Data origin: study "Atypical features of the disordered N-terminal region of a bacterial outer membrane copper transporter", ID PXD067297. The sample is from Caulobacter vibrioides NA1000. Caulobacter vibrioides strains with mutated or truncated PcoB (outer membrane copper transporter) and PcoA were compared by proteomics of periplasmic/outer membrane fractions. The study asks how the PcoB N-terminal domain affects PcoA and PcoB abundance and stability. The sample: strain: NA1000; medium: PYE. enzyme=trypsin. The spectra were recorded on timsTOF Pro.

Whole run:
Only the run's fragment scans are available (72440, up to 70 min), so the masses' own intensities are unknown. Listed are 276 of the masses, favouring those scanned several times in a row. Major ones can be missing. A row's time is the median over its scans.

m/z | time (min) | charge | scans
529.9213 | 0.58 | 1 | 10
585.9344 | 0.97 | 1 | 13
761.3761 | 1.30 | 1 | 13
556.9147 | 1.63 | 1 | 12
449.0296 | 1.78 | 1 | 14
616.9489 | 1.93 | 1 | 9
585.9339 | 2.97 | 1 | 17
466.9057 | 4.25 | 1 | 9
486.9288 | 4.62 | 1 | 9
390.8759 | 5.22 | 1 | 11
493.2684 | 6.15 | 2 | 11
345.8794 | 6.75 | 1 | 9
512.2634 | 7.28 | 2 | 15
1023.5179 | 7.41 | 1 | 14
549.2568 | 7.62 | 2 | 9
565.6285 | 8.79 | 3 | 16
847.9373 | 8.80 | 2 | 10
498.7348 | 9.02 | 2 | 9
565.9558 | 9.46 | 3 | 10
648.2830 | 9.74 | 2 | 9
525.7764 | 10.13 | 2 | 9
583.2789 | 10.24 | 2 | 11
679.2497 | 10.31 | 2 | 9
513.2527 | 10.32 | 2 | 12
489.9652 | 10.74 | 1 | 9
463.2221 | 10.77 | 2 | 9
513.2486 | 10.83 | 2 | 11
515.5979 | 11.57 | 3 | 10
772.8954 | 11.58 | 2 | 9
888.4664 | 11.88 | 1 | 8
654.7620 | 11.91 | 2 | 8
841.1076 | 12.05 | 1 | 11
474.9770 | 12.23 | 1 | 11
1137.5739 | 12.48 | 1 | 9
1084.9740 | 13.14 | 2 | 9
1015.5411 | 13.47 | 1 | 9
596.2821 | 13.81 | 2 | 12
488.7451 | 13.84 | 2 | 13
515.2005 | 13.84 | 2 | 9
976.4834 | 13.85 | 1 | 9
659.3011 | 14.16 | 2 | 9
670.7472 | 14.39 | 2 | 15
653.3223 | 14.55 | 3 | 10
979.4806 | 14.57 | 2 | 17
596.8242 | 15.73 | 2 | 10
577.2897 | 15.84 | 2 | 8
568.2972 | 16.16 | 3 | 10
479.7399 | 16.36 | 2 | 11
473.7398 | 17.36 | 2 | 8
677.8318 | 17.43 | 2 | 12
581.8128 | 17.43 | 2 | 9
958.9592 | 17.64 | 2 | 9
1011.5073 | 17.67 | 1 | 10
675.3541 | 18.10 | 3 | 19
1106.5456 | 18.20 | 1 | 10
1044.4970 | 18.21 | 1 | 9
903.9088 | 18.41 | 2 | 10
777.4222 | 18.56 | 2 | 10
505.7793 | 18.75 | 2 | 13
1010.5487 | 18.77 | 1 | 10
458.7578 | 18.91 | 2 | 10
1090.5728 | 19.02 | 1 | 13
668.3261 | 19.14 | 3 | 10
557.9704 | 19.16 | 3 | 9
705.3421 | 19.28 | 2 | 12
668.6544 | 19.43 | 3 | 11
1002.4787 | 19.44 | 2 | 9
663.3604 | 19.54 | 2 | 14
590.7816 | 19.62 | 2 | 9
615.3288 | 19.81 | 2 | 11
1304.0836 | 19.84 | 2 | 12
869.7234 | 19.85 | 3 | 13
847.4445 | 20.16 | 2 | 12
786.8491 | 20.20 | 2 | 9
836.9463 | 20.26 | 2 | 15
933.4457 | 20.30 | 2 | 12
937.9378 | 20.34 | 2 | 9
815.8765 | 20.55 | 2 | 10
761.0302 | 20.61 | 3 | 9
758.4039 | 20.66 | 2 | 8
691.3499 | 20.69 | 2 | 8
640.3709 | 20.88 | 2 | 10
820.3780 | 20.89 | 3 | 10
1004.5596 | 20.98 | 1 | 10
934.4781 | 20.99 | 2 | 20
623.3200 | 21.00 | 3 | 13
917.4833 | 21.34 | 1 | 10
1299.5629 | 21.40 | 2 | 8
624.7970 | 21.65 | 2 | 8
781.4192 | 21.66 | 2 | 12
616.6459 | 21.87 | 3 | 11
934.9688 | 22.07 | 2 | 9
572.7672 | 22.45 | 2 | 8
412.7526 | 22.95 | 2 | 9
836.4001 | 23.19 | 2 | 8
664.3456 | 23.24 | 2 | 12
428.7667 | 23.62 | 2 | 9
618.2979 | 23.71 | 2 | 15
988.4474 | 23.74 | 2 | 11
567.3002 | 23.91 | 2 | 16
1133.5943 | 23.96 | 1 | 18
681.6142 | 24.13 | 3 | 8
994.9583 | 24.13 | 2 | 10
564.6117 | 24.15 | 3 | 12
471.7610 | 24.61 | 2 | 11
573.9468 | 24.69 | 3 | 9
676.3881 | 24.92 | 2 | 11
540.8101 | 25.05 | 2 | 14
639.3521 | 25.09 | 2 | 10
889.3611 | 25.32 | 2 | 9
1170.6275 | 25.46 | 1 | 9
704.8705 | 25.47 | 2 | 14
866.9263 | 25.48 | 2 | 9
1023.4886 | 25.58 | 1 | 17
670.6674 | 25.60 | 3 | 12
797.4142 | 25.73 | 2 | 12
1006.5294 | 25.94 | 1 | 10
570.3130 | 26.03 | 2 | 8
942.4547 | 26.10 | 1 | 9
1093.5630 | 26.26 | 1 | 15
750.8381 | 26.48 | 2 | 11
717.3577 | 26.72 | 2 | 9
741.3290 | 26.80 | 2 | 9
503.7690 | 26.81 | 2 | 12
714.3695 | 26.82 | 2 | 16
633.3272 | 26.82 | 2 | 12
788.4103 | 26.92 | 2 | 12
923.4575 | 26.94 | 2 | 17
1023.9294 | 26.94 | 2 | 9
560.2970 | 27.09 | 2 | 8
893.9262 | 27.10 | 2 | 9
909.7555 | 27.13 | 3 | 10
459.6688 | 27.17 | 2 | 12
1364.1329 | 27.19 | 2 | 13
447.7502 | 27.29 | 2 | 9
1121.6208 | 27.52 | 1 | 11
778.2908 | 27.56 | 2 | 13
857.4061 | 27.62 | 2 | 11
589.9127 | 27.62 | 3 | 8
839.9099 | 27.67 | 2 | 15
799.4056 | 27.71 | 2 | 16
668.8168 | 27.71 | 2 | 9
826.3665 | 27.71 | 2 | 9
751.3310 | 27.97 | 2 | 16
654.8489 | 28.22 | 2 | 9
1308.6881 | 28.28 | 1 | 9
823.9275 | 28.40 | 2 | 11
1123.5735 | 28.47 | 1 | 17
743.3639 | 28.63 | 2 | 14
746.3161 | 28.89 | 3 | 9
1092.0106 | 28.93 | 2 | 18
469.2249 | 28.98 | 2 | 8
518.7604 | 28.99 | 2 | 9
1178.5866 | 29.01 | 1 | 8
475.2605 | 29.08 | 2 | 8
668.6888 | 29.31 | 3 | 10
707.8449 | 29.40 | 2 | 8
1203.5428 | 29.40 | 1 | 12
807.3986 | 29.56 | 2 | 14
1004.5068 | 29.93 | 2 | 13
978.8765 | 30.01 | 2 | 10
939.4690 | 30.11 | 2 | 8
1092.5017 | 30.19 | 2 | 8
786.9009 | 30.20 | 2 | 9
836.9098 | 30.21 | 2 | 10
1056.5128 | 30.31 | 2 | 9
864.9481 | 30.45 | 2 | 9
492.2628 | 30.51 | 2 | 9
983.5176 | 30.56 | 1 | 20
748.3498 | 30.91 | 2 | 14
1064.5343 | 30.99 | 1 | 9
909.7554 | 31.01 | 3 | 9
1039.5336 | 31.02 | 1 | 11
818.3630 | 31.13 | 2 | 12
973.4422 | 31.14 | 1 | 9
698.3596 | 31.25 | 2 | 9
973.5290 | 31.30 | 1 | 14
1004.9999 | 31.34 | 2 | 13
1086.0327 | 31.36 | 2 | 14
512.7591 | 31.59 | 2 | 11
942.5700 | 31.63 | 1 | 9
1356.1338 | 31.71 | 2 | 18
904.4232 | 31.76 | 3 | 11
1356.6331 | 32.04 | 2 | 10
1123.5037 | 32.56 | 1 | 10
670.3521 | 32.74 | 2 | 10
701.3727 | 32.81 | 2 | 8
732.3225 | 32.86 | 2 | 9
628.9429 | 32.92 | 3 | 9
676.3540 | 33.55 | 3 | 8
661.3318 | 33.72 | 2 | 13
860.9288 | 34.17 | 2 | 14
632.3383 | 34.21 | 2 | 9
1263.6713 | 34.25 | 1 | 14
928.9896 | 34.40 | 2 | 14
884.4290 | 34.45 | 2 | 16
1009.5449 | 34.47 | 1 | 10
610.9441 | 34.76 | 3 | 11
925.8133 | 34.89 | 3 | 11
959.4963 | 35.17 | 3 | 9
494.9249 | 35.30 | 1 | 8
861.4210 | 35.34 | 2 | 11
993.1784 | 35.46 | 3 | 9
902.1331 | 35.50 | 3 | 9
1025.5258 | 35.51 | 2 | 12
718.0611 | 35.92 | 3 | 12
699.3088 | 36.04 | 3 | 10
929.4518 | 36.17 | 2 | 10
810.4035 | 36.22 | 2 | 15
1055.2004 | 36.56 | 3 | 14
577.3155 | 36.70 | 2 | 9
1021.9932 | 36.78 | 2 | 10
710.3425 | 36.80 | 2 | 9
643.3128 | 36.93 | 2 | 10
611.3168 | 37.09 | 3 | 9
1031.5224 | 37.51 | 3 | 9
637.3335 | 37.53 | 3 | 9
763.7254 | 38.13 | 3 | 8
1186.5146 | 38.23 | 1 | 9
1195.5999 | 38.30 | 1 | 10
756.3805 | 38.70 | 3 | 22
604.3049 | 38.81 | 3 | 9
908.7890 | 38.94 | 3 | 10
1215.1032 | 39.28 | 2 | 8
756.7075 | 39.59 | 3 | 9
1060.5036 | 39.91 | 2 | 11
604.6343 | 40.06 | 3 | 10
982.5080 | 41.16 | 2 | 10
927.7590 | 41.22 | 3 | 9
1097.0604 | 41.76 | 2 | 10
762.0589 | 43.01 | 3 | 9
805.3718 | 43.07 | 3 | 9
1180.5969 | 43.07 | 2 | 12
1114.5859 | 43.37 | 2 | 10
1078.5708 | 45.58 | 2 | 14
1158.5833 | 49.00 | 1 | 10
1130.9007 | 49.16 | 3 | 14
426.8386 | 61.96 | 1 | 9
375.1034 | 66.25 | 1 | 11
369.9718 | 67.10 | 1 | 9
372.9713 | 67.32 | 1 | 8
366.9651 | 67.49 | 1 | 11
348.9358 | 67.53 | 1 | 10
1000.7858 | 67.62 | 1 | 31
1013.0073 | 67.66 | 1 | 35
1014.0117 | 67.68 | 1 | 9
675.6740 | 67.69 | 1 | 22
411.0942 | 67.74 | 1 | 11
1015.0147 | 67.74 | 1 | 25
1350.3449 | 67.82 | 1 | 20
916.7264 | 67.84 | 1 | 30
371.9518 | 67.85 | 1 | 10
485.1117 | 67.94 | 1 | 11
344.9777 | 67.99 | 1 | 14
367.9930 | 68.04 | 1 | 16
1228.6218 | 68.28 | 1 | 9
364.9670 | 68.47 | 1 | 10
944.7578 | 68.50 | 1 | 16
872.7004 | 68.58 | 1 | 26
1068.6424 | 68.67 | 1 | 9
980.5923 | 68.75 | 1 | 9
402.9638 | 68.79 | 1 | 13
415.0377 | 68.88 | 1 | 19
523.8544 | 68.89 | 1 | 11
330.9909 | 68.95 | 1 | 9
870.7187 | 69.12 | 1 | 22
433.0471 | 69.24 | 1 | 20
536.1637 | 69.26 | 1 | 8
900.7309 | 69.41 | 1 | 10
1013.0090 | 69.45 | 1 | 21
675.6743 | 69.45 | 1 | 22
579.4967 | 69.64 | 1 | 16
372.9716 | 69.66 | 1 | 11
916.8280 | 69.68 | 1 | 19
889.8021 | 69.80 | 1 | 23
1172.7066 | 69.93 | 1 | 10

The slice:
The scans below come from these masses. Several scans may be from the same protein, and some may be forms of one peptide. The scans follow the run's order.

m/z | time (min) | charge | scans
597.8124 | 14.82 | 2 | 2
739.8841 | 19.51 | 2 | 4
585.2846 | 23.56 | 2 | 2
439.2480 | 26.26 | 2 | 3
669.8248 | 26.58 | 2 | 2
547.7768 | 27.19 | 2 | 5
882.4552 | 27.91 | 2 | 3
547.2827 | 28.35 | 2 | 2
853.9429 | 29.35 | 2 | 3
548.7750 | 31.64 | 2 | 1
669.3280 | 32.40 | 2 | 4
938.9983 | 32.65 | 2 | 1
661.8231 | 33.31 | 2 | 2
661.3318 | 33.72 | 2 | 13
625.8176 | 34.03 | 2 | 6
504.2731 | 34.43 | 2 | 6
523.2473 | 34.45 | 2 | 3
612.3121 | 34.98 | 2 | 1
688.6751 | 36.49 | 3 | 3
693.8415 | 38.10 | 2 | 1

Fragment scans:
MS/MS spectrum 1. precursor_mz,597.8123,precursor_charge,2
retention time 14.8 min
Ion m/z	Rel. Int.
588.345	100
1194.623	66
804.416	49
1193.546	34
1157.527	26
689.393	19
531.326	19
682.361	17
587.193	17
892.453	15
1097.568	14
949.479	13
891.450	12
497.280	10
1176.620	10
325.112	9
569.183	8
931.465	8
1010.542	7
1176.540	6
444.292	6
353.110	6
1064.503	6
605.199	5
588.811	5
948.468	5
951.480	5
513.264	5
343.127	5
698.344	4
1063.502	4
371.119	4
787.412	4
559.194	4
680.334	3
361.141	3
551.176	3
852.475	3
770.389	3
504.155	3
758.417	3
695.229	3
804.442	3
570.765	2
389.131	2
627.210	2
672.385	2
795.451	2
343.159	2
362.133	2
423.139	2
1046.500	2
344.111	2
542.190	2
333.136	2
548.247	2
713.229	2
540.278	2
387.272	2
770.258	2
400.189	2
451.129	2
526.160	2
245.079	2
Fragment assignments: 343.16 b4, 400.19 b5, 497.28 y5, 513.26 b6, 540.28 y12-H2O^2, 588.81 precursor-H2O^2, 680.33 b8-H2O, 682.36 y7, 698.34 b8, 795.45 y8, 852.48 y9, 1010.54 y11, 1097.57 y12, 1194.62 precursor
Top candidate: PSGTGLGQPGAPR [likely, 80%]
Protein: TonB-dependent receptor (CCNA_00210, A0A0H3C4Q2), if the peptide is right

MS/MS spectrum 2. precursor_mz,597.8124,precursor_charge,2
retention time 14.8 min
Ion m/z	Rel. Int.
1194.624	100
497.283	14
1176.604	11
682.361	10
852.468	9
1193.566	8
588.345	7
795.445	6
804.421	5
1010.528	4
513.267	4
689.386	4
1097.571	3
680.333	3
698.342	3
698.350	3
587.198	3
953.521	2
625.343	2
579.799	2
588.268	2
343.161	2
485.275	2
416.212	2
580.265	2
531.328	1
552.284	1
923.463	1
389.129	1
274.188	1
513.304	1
Fragment assignments: 343.16 b4, 485.28 a6, 497.28 y5, 513.27 b6, 552.28 b7-H2O, 625.34 y6, 680.33 b8-H2O, 682.36 y7, 698.35 b8, 795.45 y8, 852.47 y9, 923.46 b11, 953.52 y10, 1010.53 y11, 1097.57 y12, 1194.62 precursor
Top candidate: PSGTGLGQPGAPR [near certain, 99%]
Protein: TonB-dependent receptor (CCNA_00210, A0A0H3C4Q2)

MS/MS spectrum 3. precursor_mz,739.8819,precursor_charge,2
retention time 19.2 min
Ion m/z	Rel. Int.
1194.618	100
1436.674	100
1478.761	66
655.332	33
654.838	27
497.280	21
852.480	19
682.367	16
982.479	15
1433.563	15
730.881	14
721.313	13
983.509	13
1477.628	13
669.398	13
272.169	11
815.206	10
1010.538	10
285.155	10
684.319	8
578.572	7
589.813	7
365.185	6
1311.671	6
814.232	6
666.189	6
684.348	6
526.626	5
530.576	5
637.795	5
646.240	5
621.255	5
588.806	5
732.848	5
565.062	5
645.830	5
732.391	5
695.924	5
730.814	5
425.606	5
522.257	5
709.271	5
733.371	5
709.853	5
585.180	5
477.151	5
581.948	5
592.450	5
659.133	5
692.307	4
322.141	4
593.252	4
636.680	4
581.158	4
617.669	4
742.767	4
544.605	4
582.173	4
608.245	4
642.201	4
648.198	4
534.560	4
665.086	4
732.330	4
Against scan 2, the neutral mass is about 284.14 Da heavier. Shared peaks include that scan's y5, y7, y9 and y11. Shifted by that mass: that scan's b8 to 982.48 (b11 here).
Fragment assignments: 272.17 y2, 285.16 b3, 365.19 b4-NH3, 497.28 y5, 588.81 y13-H2O^2, 645.83 y14-H2O^2, 654.84 y14^2, 682.37 y7, 684.32 b8, 730.88 precursor-H2O^2, 852.48 y9, 982.48 b11, 1010.54 y11, 1194.62 y13, 1478.76 precursor
Top candidate: AVNPSGTGLGQPGAPR [very likely, 90%]
Protein: TonB-dependent receptor (CCNA_00210, A0A0H3C4Q2)

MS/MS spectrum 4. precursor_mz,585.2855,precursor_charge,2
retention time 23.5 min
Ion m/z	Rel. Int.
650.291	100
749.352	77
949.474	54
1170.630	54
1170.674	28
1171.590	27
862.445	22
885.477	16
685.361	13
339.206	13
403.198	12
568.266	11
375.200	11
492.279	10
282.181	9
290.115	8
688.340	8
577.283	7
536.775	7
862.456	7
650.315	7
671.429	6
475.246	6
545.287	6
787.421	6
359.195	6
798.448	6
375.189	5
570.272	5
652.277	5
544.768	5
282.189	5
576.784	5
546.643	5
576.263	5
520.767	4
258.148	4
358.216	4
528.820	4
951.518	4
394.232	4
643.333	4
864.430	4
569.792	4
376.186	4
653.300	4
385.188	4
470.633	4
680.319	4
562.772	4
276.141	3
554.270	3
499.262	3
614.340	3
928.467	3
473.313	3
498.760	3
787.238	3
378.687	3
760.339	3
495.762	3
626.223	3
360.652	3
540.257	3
Fragment assignments: 290.12 b3-H2O, 375.19 y6^2, 403.20 b4-H2O, 475.25 y8^2, 650.29 y5, 685.36 y6-CH4SO, 749.35 y6, 798.45 y7-CH4SO, 862.45 y7, 885.48 y8-CH4SO, 949.47 y8
Top candidate: GYSLVNM(ox)DVR [toss-up, 55%]
Protein: TonB-dependent receptor (CCNA_00210, A0A0H3C4Q2), if the peptide is right

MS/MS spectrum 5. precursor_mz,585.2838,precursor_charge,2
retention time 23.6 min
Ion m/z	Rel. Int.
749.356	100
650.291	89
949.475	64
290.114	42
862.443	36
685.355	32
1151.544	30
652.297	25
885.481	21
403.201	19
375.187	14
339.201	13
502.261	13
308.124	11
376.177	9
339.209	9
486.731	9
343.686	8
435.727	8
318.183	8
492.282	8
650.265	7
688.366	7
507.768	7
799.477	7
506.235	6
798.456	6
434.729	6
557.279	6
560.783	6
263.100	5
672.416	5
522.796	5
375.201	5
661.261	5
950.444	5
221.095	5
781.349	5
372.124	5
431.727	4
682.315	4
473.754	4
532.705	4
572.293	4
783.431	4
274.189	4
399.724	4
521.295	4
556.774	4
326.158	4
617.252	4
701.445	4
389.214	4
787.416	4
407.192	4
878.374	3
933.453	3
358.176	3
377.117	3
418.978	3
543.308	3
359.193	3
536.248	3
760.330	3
Fragment assignments: 221.10 b2, 274.19 y2, 290.11 b3-H2O, 308.12 b3, 375.19 y6^2, 389.21 y3, 399.72 y7-CH4SO^2, 403.20 b4-H2O, 431.73 y7^2, 502.26 b5-H2O, 536.25 y4, 556.77 y9^2, 650.29 y5, 749.36 y6, 781.35 b7, 862.44 y7, 878.37 b8-H2O, 885.48 y8-CH4SO, 949.48 y8
Top candidate: GYSLVNM(ox)DVR [near certain, 99%]
Protein: TonB-dependent receptor (CCNA_00210, A0A0H3C4Q2)

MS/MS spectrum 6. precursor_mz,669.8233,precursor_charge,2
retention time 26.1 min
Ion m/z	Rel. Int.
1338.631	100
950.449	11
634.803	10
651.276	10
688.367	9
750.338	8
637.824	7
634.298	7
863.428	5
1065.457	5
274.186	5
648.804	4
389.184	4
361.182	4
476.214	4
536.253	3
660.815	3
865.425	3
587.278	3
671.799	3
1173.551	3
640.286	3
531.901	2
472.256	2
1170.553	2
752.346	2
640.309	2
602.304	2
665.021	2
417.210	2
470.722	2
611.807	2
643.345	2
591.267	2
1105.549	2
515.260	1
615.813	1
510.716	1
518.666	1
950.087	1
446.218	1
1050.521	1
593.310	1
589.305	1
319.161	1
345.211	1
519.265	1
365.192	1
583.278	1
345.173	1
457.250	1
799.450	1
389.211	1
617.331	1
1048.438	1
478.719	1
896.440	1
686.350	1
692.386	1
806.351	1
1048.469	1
Against scan 5, the neutral mass is about 169.08 Da heavier. The peaks in common include scan 5's y2, y3 and y4.
Fragment assignments: 274.19 y2, 389.18 b4, 389.21 y3, 476.21 b5, 536.25 y4, 587.28 y5-CH4SO, 589.31 b6, 602.30 y11-CH4SO^2, 617.33 internal-PGYSLV, 634.30 y11^2, 634.80 y11^2 13C, 637.82 precursor-CH4SO^2, 651.28 y5, 660.82 precursor-H2O^2, 686.35 y6-CH4SO, 688.37 b7, 750.34 y6, 863.43 y7, 950.45 y8, 1048.44 b10-NH3, 1065.46 b10, 1170.55 y10, 1338.63 precursor
Top candidate: APGYSLVN(deam)M(ox)DVR [near certain, 99%]
Protein: TonB-dependent receptor (CCNA_00210, A0A0H3C4Q2)

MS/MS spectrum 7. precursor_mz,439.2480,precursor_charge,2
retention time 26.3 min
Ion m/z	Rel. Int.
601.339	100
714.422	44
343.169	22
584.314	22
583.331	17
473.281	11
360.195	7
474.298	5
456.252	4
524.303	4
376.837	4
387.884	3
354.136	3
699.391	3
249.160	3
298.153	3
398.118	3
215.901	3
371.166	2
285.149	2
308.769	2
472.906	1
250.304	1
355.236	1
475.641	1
Fragment assignments: 249.16 a2, 343.17 y3-NH3, 355.24 internal-LQI, 360.20 y3, 456.25 y4-NH3, 473.28 y4, 584.31 y5-NH3, 601.34 y5, 714.42 y6
Top candidate: YLQINAR [near certain, 99%]
Protein: TonB-dependent receptor (CCNA_00210, A0A0H3C4Q2)

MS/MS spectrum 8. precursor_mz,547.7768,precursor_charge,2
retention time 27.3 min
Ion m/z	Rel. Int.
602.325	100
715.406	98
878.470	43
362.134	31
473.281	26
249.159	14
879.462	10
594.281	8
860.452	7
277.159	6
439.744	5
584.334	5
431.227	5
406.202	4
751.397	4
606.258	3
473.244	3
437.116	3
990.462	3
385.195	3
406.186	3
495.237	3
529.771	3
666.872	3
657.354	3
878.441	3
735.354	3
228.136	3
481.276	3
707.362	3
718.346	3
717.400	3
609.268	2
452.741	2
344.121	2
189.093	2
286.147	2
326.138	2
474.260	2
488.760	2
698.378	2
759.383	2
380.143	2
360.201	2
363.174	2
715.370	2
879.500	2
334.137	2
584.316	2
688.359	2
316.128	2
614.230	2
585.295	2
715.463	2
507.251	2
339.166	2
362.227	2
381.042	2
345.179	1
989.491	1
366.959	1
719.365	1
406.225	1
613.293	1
Fragment assignments: 228.14 internal-IN, 360.20 y3, 362.13 b3-H2O, 380.14 b3, 431.23 y7-NH3^2, 439.74 y7^2, 473.28 y4, 585.30 y5-NH3, 602.33 y5, 698.38 y6-NH3, 707.36 a6, 715.41 y6, 735.35 b6, 878.47 y7
Top candidate: DTYLQ(deam)INAR [near certain, 99%]
Protein: TonB-dependent receptor (CCNA_00210, A0A0H3C4Q2)

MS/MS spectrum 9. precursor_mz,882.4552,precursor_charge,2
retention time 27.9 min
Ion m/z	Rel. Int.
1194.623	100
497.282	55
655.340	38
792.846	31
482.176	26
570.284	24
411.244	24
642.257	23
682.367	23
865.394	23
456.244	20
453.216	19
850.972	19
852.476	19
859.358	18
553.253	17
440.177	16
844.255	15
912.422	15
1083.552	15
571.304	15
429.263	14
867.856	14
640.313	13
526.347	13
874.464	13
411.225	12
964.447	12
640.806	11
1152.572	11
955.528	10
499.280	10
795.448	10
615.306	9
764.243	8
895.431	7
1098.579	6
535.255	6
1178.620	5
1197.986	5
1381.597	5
Relative to scan 3, the neutral mass is about 285.15 Da heavier. The peaks in common include that scan's y5, y7, y9 and y13.
Fragment assignments: 456.24 b5, 497.28 y5, 553.25 b6-NH3, 570.28 b6, 682.37 y7, 795.45 y8, 852.48 y9, 1194.62 y13
Top candidate: GDLAVNPSGTGLGQPGAPR [very likely, 90%]
Protein: TonB-dependent receptor (CCNA_00210, A0A0H3C4Q2)

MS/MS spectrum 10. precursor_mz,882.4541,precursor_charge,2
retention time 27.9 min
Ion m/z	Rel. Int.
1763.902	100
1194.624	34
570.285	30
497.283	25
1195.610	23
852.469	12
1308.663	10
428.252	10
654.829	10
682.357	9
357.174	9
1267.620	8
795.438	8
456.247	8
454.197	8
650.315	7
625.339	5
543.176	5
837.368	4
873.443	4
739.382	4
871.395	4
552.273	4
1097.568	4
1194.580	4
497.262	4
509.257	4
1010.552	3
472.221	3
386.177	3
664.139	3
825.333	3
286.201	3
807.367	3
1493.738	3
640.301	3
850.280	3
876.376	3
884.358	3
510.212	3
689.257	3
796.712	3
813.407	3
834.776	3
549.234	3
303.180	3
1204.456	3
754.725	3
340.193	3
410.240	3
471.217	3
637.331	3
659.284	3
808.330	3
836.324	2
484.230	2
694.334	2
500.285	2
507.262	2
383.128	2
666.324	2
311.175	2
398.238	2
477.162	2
The same precursor as scan 9 and at about the same time. The peaks in common include that scan's b5, b6, y5, y7, y8, y9 and y13.
Fragment assignments: 357.17 b4, 398.24 internal-LAVN, 428.25 a5, 456.25 b5, 497.26 y11-NH3^2, 497.28 y5, 552.27 b6-H2O, 570.29 b6, 625.34 y6, 650.32 b7-NH3, 654.83 y14^2, 682.36 y7, 795.44 y8, 852.47 y9, 873.44 precursor-H2O^2, 1010.55 y11, 1097.57 y12, 1194.62 y13, 1267.62 b14, 1308.66 y14, 1763.90 precursor
Top candidate: GDLAVNPSGTGLGQPGAPR [near certain, 99%]
Protein: TonB-dependent receptor (CCNA_00210, A0A0H3C4Q2)

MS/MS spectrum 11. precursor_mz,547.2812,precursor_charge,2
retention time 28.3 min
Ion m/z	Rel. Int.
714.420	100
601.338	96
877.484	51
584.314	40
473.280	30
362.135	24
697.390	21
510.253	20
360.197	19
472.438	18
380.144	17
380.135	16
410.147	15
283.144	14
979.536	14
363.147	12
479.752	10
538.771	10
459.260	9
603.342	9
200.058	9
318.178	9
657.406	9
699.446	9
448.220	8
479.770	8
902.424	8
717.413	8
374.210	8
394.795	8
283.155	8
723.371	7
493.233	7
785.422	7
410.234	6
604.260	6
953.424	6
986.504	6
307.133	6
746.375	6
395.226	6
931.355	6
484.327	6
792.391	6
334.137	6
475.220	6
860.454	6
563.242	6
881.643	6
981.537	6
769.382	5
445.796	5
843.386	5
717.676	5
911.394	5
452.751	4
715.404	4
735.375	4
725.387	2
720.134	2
Relative to scan 8, this peptide measures about 0.99 Da lighter. Shared peaks include scan 8's b3, y3 and y4. Shifted by that mass: scan 8's y5 to 601.34, y6 to 714.42, y7 to 877.48.
Fragment assignments: 360.20 y3, 362.14 b3-H2O, 380.14 b3, 473.28 y4, 475.22 b4-H2O, 493.23 b4, 538.77 precursor-NH3^2, 584.31 y5-NH3, 601.34 y5, 604.26 b5-NH3, 697.39 y6-NH3, 714.42 y6, 860.45 y7-NH3, 877.48 y7, 902.42 b8-NH3
Top candidate: DTYLQINAR [near certain, 99%]
Protein: TonB-dependent receptor (CCNA_00210, A0A0H3C4Q2)

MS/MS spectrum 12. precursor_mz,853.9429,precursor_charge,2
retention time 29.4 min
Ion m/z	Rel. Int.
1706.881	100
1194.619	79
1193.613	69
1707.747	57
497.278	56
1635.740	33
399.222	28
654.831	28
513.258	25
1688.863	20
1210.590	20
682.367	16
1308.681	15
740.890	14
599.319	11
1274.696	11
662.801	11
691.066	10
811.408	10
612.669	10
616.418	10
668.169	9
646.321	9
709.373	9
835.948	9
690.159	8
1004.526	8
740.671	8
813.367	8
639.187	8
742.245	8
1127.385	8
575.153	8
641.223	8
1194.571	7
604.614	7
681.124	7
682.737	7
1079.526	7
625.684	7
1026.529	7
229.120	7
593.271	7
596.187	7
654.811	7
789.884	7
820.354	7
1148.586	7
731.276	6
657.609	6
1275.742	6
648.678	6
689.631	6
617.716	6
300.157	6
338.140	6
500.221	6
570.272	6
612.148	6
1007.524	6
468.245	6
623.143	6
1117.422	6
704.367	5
Compared with scan 10, the neutral mass is about 57.02 Da lighter. The peaks in common include scan 10's y5, y7, y13, y14 and y14^2. Moved by the same mass: scan 10's b4 to 300.16 (b3 here), b5 to 399.22 (b4 here), b6 to 513.26 (b5 here), b14 to 1210.59 (b13 here).
Fragment assignments: 229.12 b2, 300.16 b3, 399.22 b4, 497.28 y5, 513.26 b5, 646.32 y14-NH3^2, 654.83 y14^2, 682.37 y7, 704.37 y15^2, 1007.52 b11-H2O, 1194.62 y13, 1210.59 b13, 1308.68 y14, 1706.88 precursor
Top candidate: DLAVNPSGTGLGQPGAPR [very likely, 85%]
Protein: TonB-dependent receptor (CCNA_00210, A0A0H3C4Q2)

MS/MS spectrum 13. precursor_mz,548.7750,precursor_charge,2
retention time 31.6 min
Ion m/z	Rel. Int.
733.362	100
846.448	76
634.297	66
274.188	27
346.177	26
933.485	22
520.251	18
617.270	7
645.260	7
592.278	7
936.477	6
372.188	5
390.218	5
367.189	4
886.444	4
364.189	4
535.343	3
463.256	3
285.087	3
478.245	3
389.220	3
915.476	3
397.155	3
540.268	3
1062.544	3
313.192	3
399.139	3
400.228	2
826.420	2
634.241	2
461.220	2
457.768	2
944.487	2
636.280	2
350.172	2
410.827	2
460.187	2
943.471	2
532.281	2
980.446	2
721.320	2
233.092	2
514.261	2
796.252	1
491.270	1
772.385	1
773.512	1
Fragment assignments: 233.09 b2-H2O, 274.19 y2, 346.18 b3-H2O, 364.19 b3, 367.19 y6^2, 372.19 y3-NH3, 389.22 y3, 460.19 internal-VNMD, 463.26 b4, 520.25 y4, 540.27 precursor-NH3^2, 617.27 y5-NH3, 634.30 y5, 733.36 y6, 846.45 y7, 915.48 y8-H2O, 933.49 y8
Top candidate: YSLVNMDVR [near certain, 99%]
Protein: TonB-dependent receptor (CCNA_00210, A0A0H3C4Q2)

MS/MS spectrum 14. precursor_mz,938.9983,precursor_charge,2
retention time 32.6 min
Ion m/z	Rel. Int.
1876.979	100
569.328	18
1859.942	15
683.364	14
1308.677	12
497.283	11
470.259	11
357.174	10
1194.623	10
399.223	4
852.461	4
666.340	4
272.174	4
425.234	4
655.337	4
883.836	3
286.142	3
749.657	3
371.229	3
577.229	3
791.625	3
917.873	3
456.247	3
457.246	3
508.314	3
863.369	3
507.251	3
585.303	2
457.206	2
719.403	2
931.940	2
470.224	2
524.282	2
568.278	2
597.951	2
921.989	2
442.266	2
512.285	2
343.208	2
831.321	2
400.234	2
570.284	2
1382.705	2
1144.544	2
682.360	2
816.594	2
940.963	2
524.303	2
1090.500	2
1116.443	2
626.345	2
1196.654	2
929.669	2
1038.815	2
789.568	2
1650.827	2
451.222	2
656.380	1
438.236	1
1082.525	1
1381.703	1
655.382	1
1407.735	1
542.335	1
Relative to scan 9, this peptide measures about 113.09 Da heavier. Shared peaks include that scan's y5, y7, y9 and y13. Moved by the same mass: that scan's b5 to 569.33 (b6 here), b6 to 683.36 (b7 here).
Fragment assignments: 272.17 y2, 286.14 b3, 343.21 y3, 357.17 internal-GDLA, 371.23 a4, 399.22 b4, 400.23 y4, 442.27 a5, 470.26 b5, 497.28 y5, 569.33 b6, 666.34 b7-NH3, 682.36 y7, 683.36 b7, 852.46 y9, 1194.62 y13, 1308.68 y14, 1407.74 y15, 1876.98 precursor
Top candidate: LGDLAVNPSGTGLGQPGAPR [near certain, 99%]
Protein: TonB-dependent receptor (CCNA_00210, A0A0H3C4Q2)

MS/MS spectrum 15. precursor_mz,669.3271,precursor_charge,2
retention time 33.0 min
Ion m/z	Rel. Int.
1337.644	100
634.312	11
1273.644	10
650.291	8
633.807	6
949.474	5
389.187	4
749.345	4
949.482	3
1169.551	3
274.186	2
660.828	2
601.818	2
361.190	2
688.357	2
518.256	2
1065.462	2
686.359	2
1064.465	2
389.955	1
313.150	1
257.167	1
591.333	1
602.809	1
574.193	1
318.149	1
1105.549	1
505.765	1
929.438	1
Against scan 6, this peptide measures about 0.99 Da lighter. Recurring here: that scan's b7 and y2. Shifted by that mass, divided by the ion's charge: that scan's b10 to 1064.47, y5 to 650.29, y8 to 949.47, y10 to 1169.55, y11^2 to 633.81.
Fragment assignments: 274.19 y2, 633.81 y11^2, 650.29 y5, 688.36 b7, 949.47 y8, 1064.47 b10, 1065.46 b10 13C, 1169.55 y10, 1337.64 precursor
Top candidate: APGYSLVNM(ox)DVR [very likely, 90%]
Protein: TonB-dependent receptor (CCNA_00210, A0A0H3C4Q2)

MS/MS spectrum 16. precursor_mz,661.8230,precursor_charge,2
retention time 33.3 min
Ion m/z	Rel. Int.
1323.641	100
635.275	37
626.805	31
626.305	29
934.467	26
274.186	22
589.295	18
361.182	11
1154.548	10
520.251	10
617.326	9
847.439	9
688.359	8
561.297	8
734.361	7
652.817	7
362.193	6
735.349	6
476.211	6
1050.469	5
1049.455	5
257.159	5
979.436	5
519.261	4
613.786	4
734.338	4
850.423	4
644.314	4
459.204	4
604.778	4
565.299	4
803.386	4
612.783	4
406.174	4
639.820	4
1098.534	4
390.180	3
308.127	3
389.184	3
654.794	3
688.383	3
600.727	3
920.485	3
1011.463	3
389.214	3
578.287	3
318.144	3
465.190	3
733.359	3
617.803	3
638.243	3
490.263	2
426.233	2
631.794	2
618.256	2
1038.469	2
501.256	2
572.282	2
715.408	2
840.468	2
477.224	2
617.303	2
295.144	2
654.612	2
Relative to scan 6, the neutral mass is about 16.00 Da lighter. The peaks in common include scan 6's b4, b5, b6, b7, y2 and y3. Moved by the same mass: scan 6's b10 to 1049.46, y4 to 520.25, y5 to 635.28, y7 to 847.44, y8 to 934.47.
Fragment assignments: 257.16 y2-NH3, 274.19 y2, 318.14 internal-PGY, 361.18 a4, 389.18 b4, 389.21 y3, 476.21 b5, 520.25 y4, 561.30 a6, 589.30 b6, 617.30 y11-H2O^2, 617.33 internal-PGYSLV, 617.80 y11-NH3^2, 618.26 y5-NH3, 626.31 y11^2, 626.81 y11^2 13C, 635.28 y5, 652.82 precursor-H2O^2, 688.36 b7, 734.36 y6, 803.39 b8, 847.44 y7, 934.47 y8, 1049.46 b10, 1154.55 y10
Top candidate: APGYSLVN(deam)MDVR [near certain, 99%]
Protein: TonB-dependent receptor (CCNA_00210, A0A0H3C4Q2)

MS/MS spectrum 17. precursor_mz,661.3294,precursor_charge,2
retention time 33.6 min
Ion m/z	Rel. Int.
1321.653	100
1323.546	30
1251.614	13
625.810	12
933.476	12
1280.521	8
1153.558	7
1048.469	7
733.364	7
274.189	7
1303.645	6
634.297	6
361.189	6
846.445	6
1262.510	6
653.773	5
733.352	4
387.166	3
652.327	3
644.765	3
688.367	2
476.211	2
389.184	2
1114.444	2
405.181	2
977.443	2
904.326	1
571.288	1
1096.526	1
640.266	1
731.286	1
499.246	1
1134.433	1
Relative to scan 16, the neutral mass is about 0.99 Da lighter. The peaks in common include scan 16's b4, b5, b7 and y2. Shifted by that mass: scan 16's b10 to 1048.47, y5 to 634.30, y6 to 733.36, y7 to 846.45, y8 to 933.48.
Fragment assignments: 274.19 y2, 389.18 b4, 476.21 b5, 571.29 b6-H2O, 625.81 y11^2, 634.30 y5, 652.33 precursor-H2O^2, 688.37 b7, 733.36 y6, 846.45 y7, 933.48 y8, 1048.47 b10, 1096.53 y9, 1153.56 y10, 1321.65 precursor
Top candidate: APGYSLVNMDVR [near certain, 99%]
Protein: TonB-dependent receptor (CCNA_00210, A0A0H3C4Q2)

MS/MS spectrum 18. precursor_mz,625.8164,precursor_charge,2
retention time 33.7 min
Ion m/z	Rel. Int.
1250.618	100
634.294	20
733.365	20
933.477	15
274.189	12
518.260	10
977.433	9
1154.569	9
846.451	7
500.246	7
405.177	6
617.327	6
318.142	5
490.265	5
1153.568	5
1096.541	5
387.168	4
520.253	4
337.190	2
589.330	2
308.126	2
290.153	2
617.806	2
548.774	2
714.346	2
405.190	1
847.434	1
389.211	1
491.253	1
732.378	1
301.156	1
Against scan 17, this peptide measures about 71.03 Da lighter. The peaks in common include that scan's y2, y5, y6, y7, y8, y9 and y10. Shifted by that mass: that scan's b5 to 405.18 (b4 here), b7 to 617.33 (b6 here), b10 to 977.43 (b9 here).
Fragment assignments: 274.19 y2, 290.15 a3, 308.13 internal-GYS, 318.14 b3, 387.17 b4-H2O, 389.21 y3, 405.18 b4, 490.27 a5, 500.25 b5-H2O, 518.26 b5, 520.25 y4, 548.77 y9^2, 589.33 a6, 617.33 b6, 634.29 y5, 714.35 b7-NH3, 733.37 y6, 846.45 y7, 933.48 y8, 977.43 b9, 1096.54 y9, 1153.57 y10, 1250.62 precursor
Top candidate: PGYSLVNMDVR [near certain, 99%]
Protein: TonB-dependent receptor (CCNA_00210, A0A0H3C4Q2)

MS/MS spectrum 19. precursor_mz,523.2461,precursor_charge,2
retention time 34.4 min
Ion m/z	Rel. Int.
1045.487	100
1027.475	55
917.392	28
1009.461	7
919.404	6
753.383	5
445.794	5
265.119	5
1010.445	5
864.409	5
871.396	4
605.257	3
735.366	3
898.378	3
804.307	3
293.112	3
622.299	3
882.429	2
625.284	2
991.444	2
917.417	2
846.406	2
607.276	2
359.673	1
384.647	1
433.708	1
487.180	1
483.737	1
Fragment assignments: 265.12 a2, 293.11 b2, 622.30 y6-H2O, 735.37 y7-H2O, 753.38 y7, 864.41 y8-H2O, 882.43 y8, 1045.49 precursor
Top candidate: YELDGLGLK with a calcium ion in place of two protons (+37.947 Da); the site is not settled [toss-up, 40%]
Protein: TonB-dependent receptor (CCNA_00210, A0A0H3C4Q2), if the peptide is right

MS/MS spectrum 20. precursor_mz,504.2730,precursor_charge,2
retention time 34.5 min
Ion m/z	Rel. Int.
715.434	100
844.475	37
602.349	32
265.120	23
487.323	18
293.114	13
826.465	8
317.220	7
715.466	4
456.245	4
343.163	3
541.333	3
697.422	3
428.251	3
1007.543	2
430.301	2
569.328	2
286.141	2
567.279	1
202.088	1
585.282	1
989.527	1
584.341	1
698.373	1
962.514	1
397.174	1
Fragment assignments: 265.12 a2, 286.14 internal-LDG, 293.11 b2, 317.22 y3, 343.16 internal-DGLG, 430.30 y4, 487.32 y5, 584.34 y6-H2O, 602.35 y6, 697.42 y7-H2O, 715.43 y7, 826.47 y8-H2O, 844.48 y8, 1007.54 precursor
Top candidate: YELDGLGLK [near certain, 99%]
Protein: TonB-dependent receptor (CCNA_00210, A0A0H3C4Q2)

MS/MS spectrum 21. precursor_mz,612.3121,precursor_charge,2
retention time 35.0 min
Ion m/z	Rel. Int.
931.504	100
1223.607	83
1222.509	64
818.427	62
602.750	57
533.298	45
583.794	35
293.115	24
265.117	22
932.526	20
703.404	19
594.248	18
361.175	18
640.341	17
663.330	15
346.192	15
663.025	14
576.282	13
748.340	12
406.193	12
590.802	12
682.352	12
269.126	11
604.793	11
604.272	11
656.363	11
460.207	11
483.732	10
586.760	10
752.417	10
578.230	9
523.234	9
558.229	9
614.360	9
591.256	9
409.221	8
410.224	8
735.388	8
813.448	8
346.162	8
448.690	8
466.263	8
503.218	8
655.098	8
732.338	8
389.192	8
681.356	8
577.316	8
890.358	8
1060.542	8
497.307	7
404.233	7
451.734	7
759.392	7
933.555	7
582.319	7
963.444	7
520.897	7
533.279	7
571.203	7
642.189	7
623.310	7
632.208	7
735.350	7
Against scan 20, this peptide measures about 216.08 Da heavier. Shared peaks include that scan's b2. Shifted by that mass: scan 20's y3 to 533.30 (y5 here), y5 to 703.40 (y7 here), y6 to 818.43 (y8 here), y7 to 931.50 (y9 here), y8 to 1060.54 (y10 here).
Fragment assignments: 265.12 a2, 293.12 b2, 346.16 y3-NH3, 406.19 b3, 466.26 y9^2, 503.22 b4-H2O, 533.30 y5, 703.40 y7, 748.34 b7, 818.43 y8, 931.50 y9, 1060.54 y10
Top candidate: YELDGLGLKDT [near certain, 99%]
Protein: TonB-dependent receptor (CCNA_00210, A0A0H3C4Q2)

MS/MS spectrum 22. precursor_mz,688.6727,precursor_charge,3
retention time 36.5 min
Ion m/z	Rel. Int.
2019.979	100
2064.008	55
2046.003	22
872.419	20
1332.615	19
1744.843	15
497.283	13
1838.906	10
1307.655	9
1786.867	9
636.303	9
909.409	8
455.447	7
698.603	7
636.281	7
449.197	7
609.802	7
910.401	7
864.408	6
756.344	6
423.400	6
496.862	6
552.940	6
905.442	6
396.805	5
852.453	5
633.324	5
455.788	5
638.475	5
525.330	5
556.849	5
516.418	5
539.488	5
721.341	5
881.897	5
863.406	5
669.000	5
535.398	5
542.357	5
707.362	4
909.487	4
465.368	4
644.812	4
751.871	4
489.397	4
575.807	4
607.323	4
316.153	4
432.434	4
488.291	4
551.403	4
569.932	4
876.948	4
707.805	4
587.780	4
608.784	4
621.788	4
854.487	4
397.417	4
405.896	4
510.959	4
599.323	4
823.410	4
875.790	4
Fragment assignments: -
Top candidate: not identified

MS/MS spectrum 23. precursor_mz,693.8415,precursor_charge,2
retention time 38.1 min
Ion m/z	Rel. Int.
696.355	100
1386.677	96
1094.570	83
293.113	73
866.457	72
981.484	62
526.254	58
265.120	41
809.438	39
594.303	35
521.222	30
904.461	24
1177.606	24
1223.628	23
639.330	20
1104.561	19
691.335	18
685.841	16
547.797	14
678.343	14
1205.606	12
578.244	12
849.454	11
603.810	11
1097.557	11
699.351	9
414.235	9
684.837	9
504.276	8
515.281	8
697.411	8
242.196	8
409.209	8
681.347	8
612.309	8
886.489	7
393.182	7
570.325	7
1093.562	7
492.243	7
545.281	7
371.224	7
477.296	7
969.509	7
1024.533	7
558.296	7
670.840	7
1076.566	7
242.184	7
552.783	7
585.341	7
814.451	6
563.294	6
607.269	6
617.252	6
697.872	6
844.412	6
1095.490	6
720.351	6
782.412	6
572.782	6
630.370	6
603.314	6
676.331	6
Compared with scan 21, the neutral mass is about 163.06 Da heavier. Recurring here: that scan's b2. Shifted by that mass, divided by the ion's charge: scan 21's y5 to 696.36 (y6 here), y7 to 866.46 (y8 here), y8 to 981.48 (y9 here), y9 to 1094.57 (y10 here), y9^2 to 547.80 (y10^2 here).
Fragment assignments: 242.18 internal-LK, 265.12 a2, 293.11 b2, 414.24 internal-GLKD, 521.22 b4, 526.25 y4, 547.80 y10^2, 552.78 b10^2, 578.24 b5, 594.30 b11-H2O^2, 603.31 b11^2, 603.81 y11-NH3^2, 612.31 y11^2, 639.33 y5, 678.34 y6-H2O, 684.84 precursor-H2O^2, 691.34 b6, 696.36 y6, 809.44 y7, 866.46 y8, 981.48 y9, 1076.57 y10-H2O, 1094.57 y10, 1104.56 b10, 1177.61 a11, 1205.61 b11, 1223.63 y11, 1386.68 precursor
Top candidate: YELDGLGLKDTY [near certain, 99%]
Protein: TonB-dependent receptor (CCNA_00210, A0A0H3C4Q2)

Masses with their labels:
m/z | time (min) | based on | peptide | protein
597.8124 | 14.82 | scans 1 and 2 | PSGTGLGQPGAPR | TonB-dependent receptor (A0A0H3C4Q2)
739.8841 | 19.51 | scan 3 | AVNPSGTGLGQPGAPR | TonB-dependent receptor (A0A0H3C4Q2)
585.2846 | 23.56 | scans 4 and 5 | GYSLVNM(ox)DVR | TonB-dependent receptor (A0A0H3C4Q2)
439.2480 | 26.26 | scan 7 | YLQINAR | TonB-dependent receptor (A0A0H3C4Q2)
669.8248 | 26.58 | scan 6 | APGYSLVN(deam)M(ox)DVR | TonB-dependent receptor (A0A0H3C4Q2)
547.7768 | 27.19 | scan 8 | DTYLQ(deam)INAR | TonB-dependent receptor (A0A0H3C4Q2)
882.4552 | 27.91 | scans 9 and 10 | GDLAVNPSGTGLGQPGAPR | TonB-dependent receptor (A0A0H3C4Q2)
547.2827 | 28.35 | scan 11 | DTYLQINAR | TonB-dependent receptor (A0A0H3C4Q2)
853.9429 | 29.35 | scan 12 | DLAVNPSGTGLGQPGAPR | TonB-dependent receptor (A0A0H3C4Q2)
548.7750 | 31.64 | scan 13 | YSLVNMDVR | TonB-dependent receptor (A0A0H3C4Q2)
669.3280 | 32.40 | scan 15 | APGYSLVNM(ox)DVR | TonB-dependent receptor (A0A0H3C4Q2)
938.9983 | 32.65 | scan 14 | LGDLAVNPSGTGLGQPGAPR | TonB-dependent receptor (A0A0H3C4Q2)
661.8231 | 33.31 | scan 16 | APGYSLVN(deam)MDVR | TonB-dependent receptor (A0A0H3C4Q2)
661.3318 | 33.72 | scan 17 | APGYSLVNMDVR | TonB-dependent receptor (A0A0H3C4Q2)
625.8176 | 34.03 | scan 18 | PGYSLVNMDVR | TonB-dependent receptor (A0A0H3C4Q2)
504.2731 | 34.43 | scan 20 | YELDGLGLK | TonB-dependent receptor (A0A0H3C4Q2)
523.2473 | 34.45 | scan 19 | YELDGLGLK with a calcium ion in place of two protons (+37.947 Da) (unlocalised) (only a guess) | TonB-dependent receptor (A0A0H3C4Q2), if the peptide is right
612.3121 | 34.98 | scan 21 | YELDGLGLKDT | TonB-dependent receptor (A0A0H3C4Q2)
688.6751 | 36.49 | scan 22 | unlabelled | -
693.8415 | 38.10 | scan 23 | YELDGLGLKDTY | TonB-dependent receptor (A0A0H3C4Q2)

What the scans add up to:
- Scans 2, 3, 5, 6, 7, 8, 9, 10, 11, 12, 13, 14, 15, 16, 17, 18, 20, 21 and 23: 14 peptides of TonB-dependent receptor (CCNA_00210, A0A0H3C4Q2). These scans cover residues 737-766 and 774-793 of its 803 residues. Scans 1, 4 and 19 may belong here too.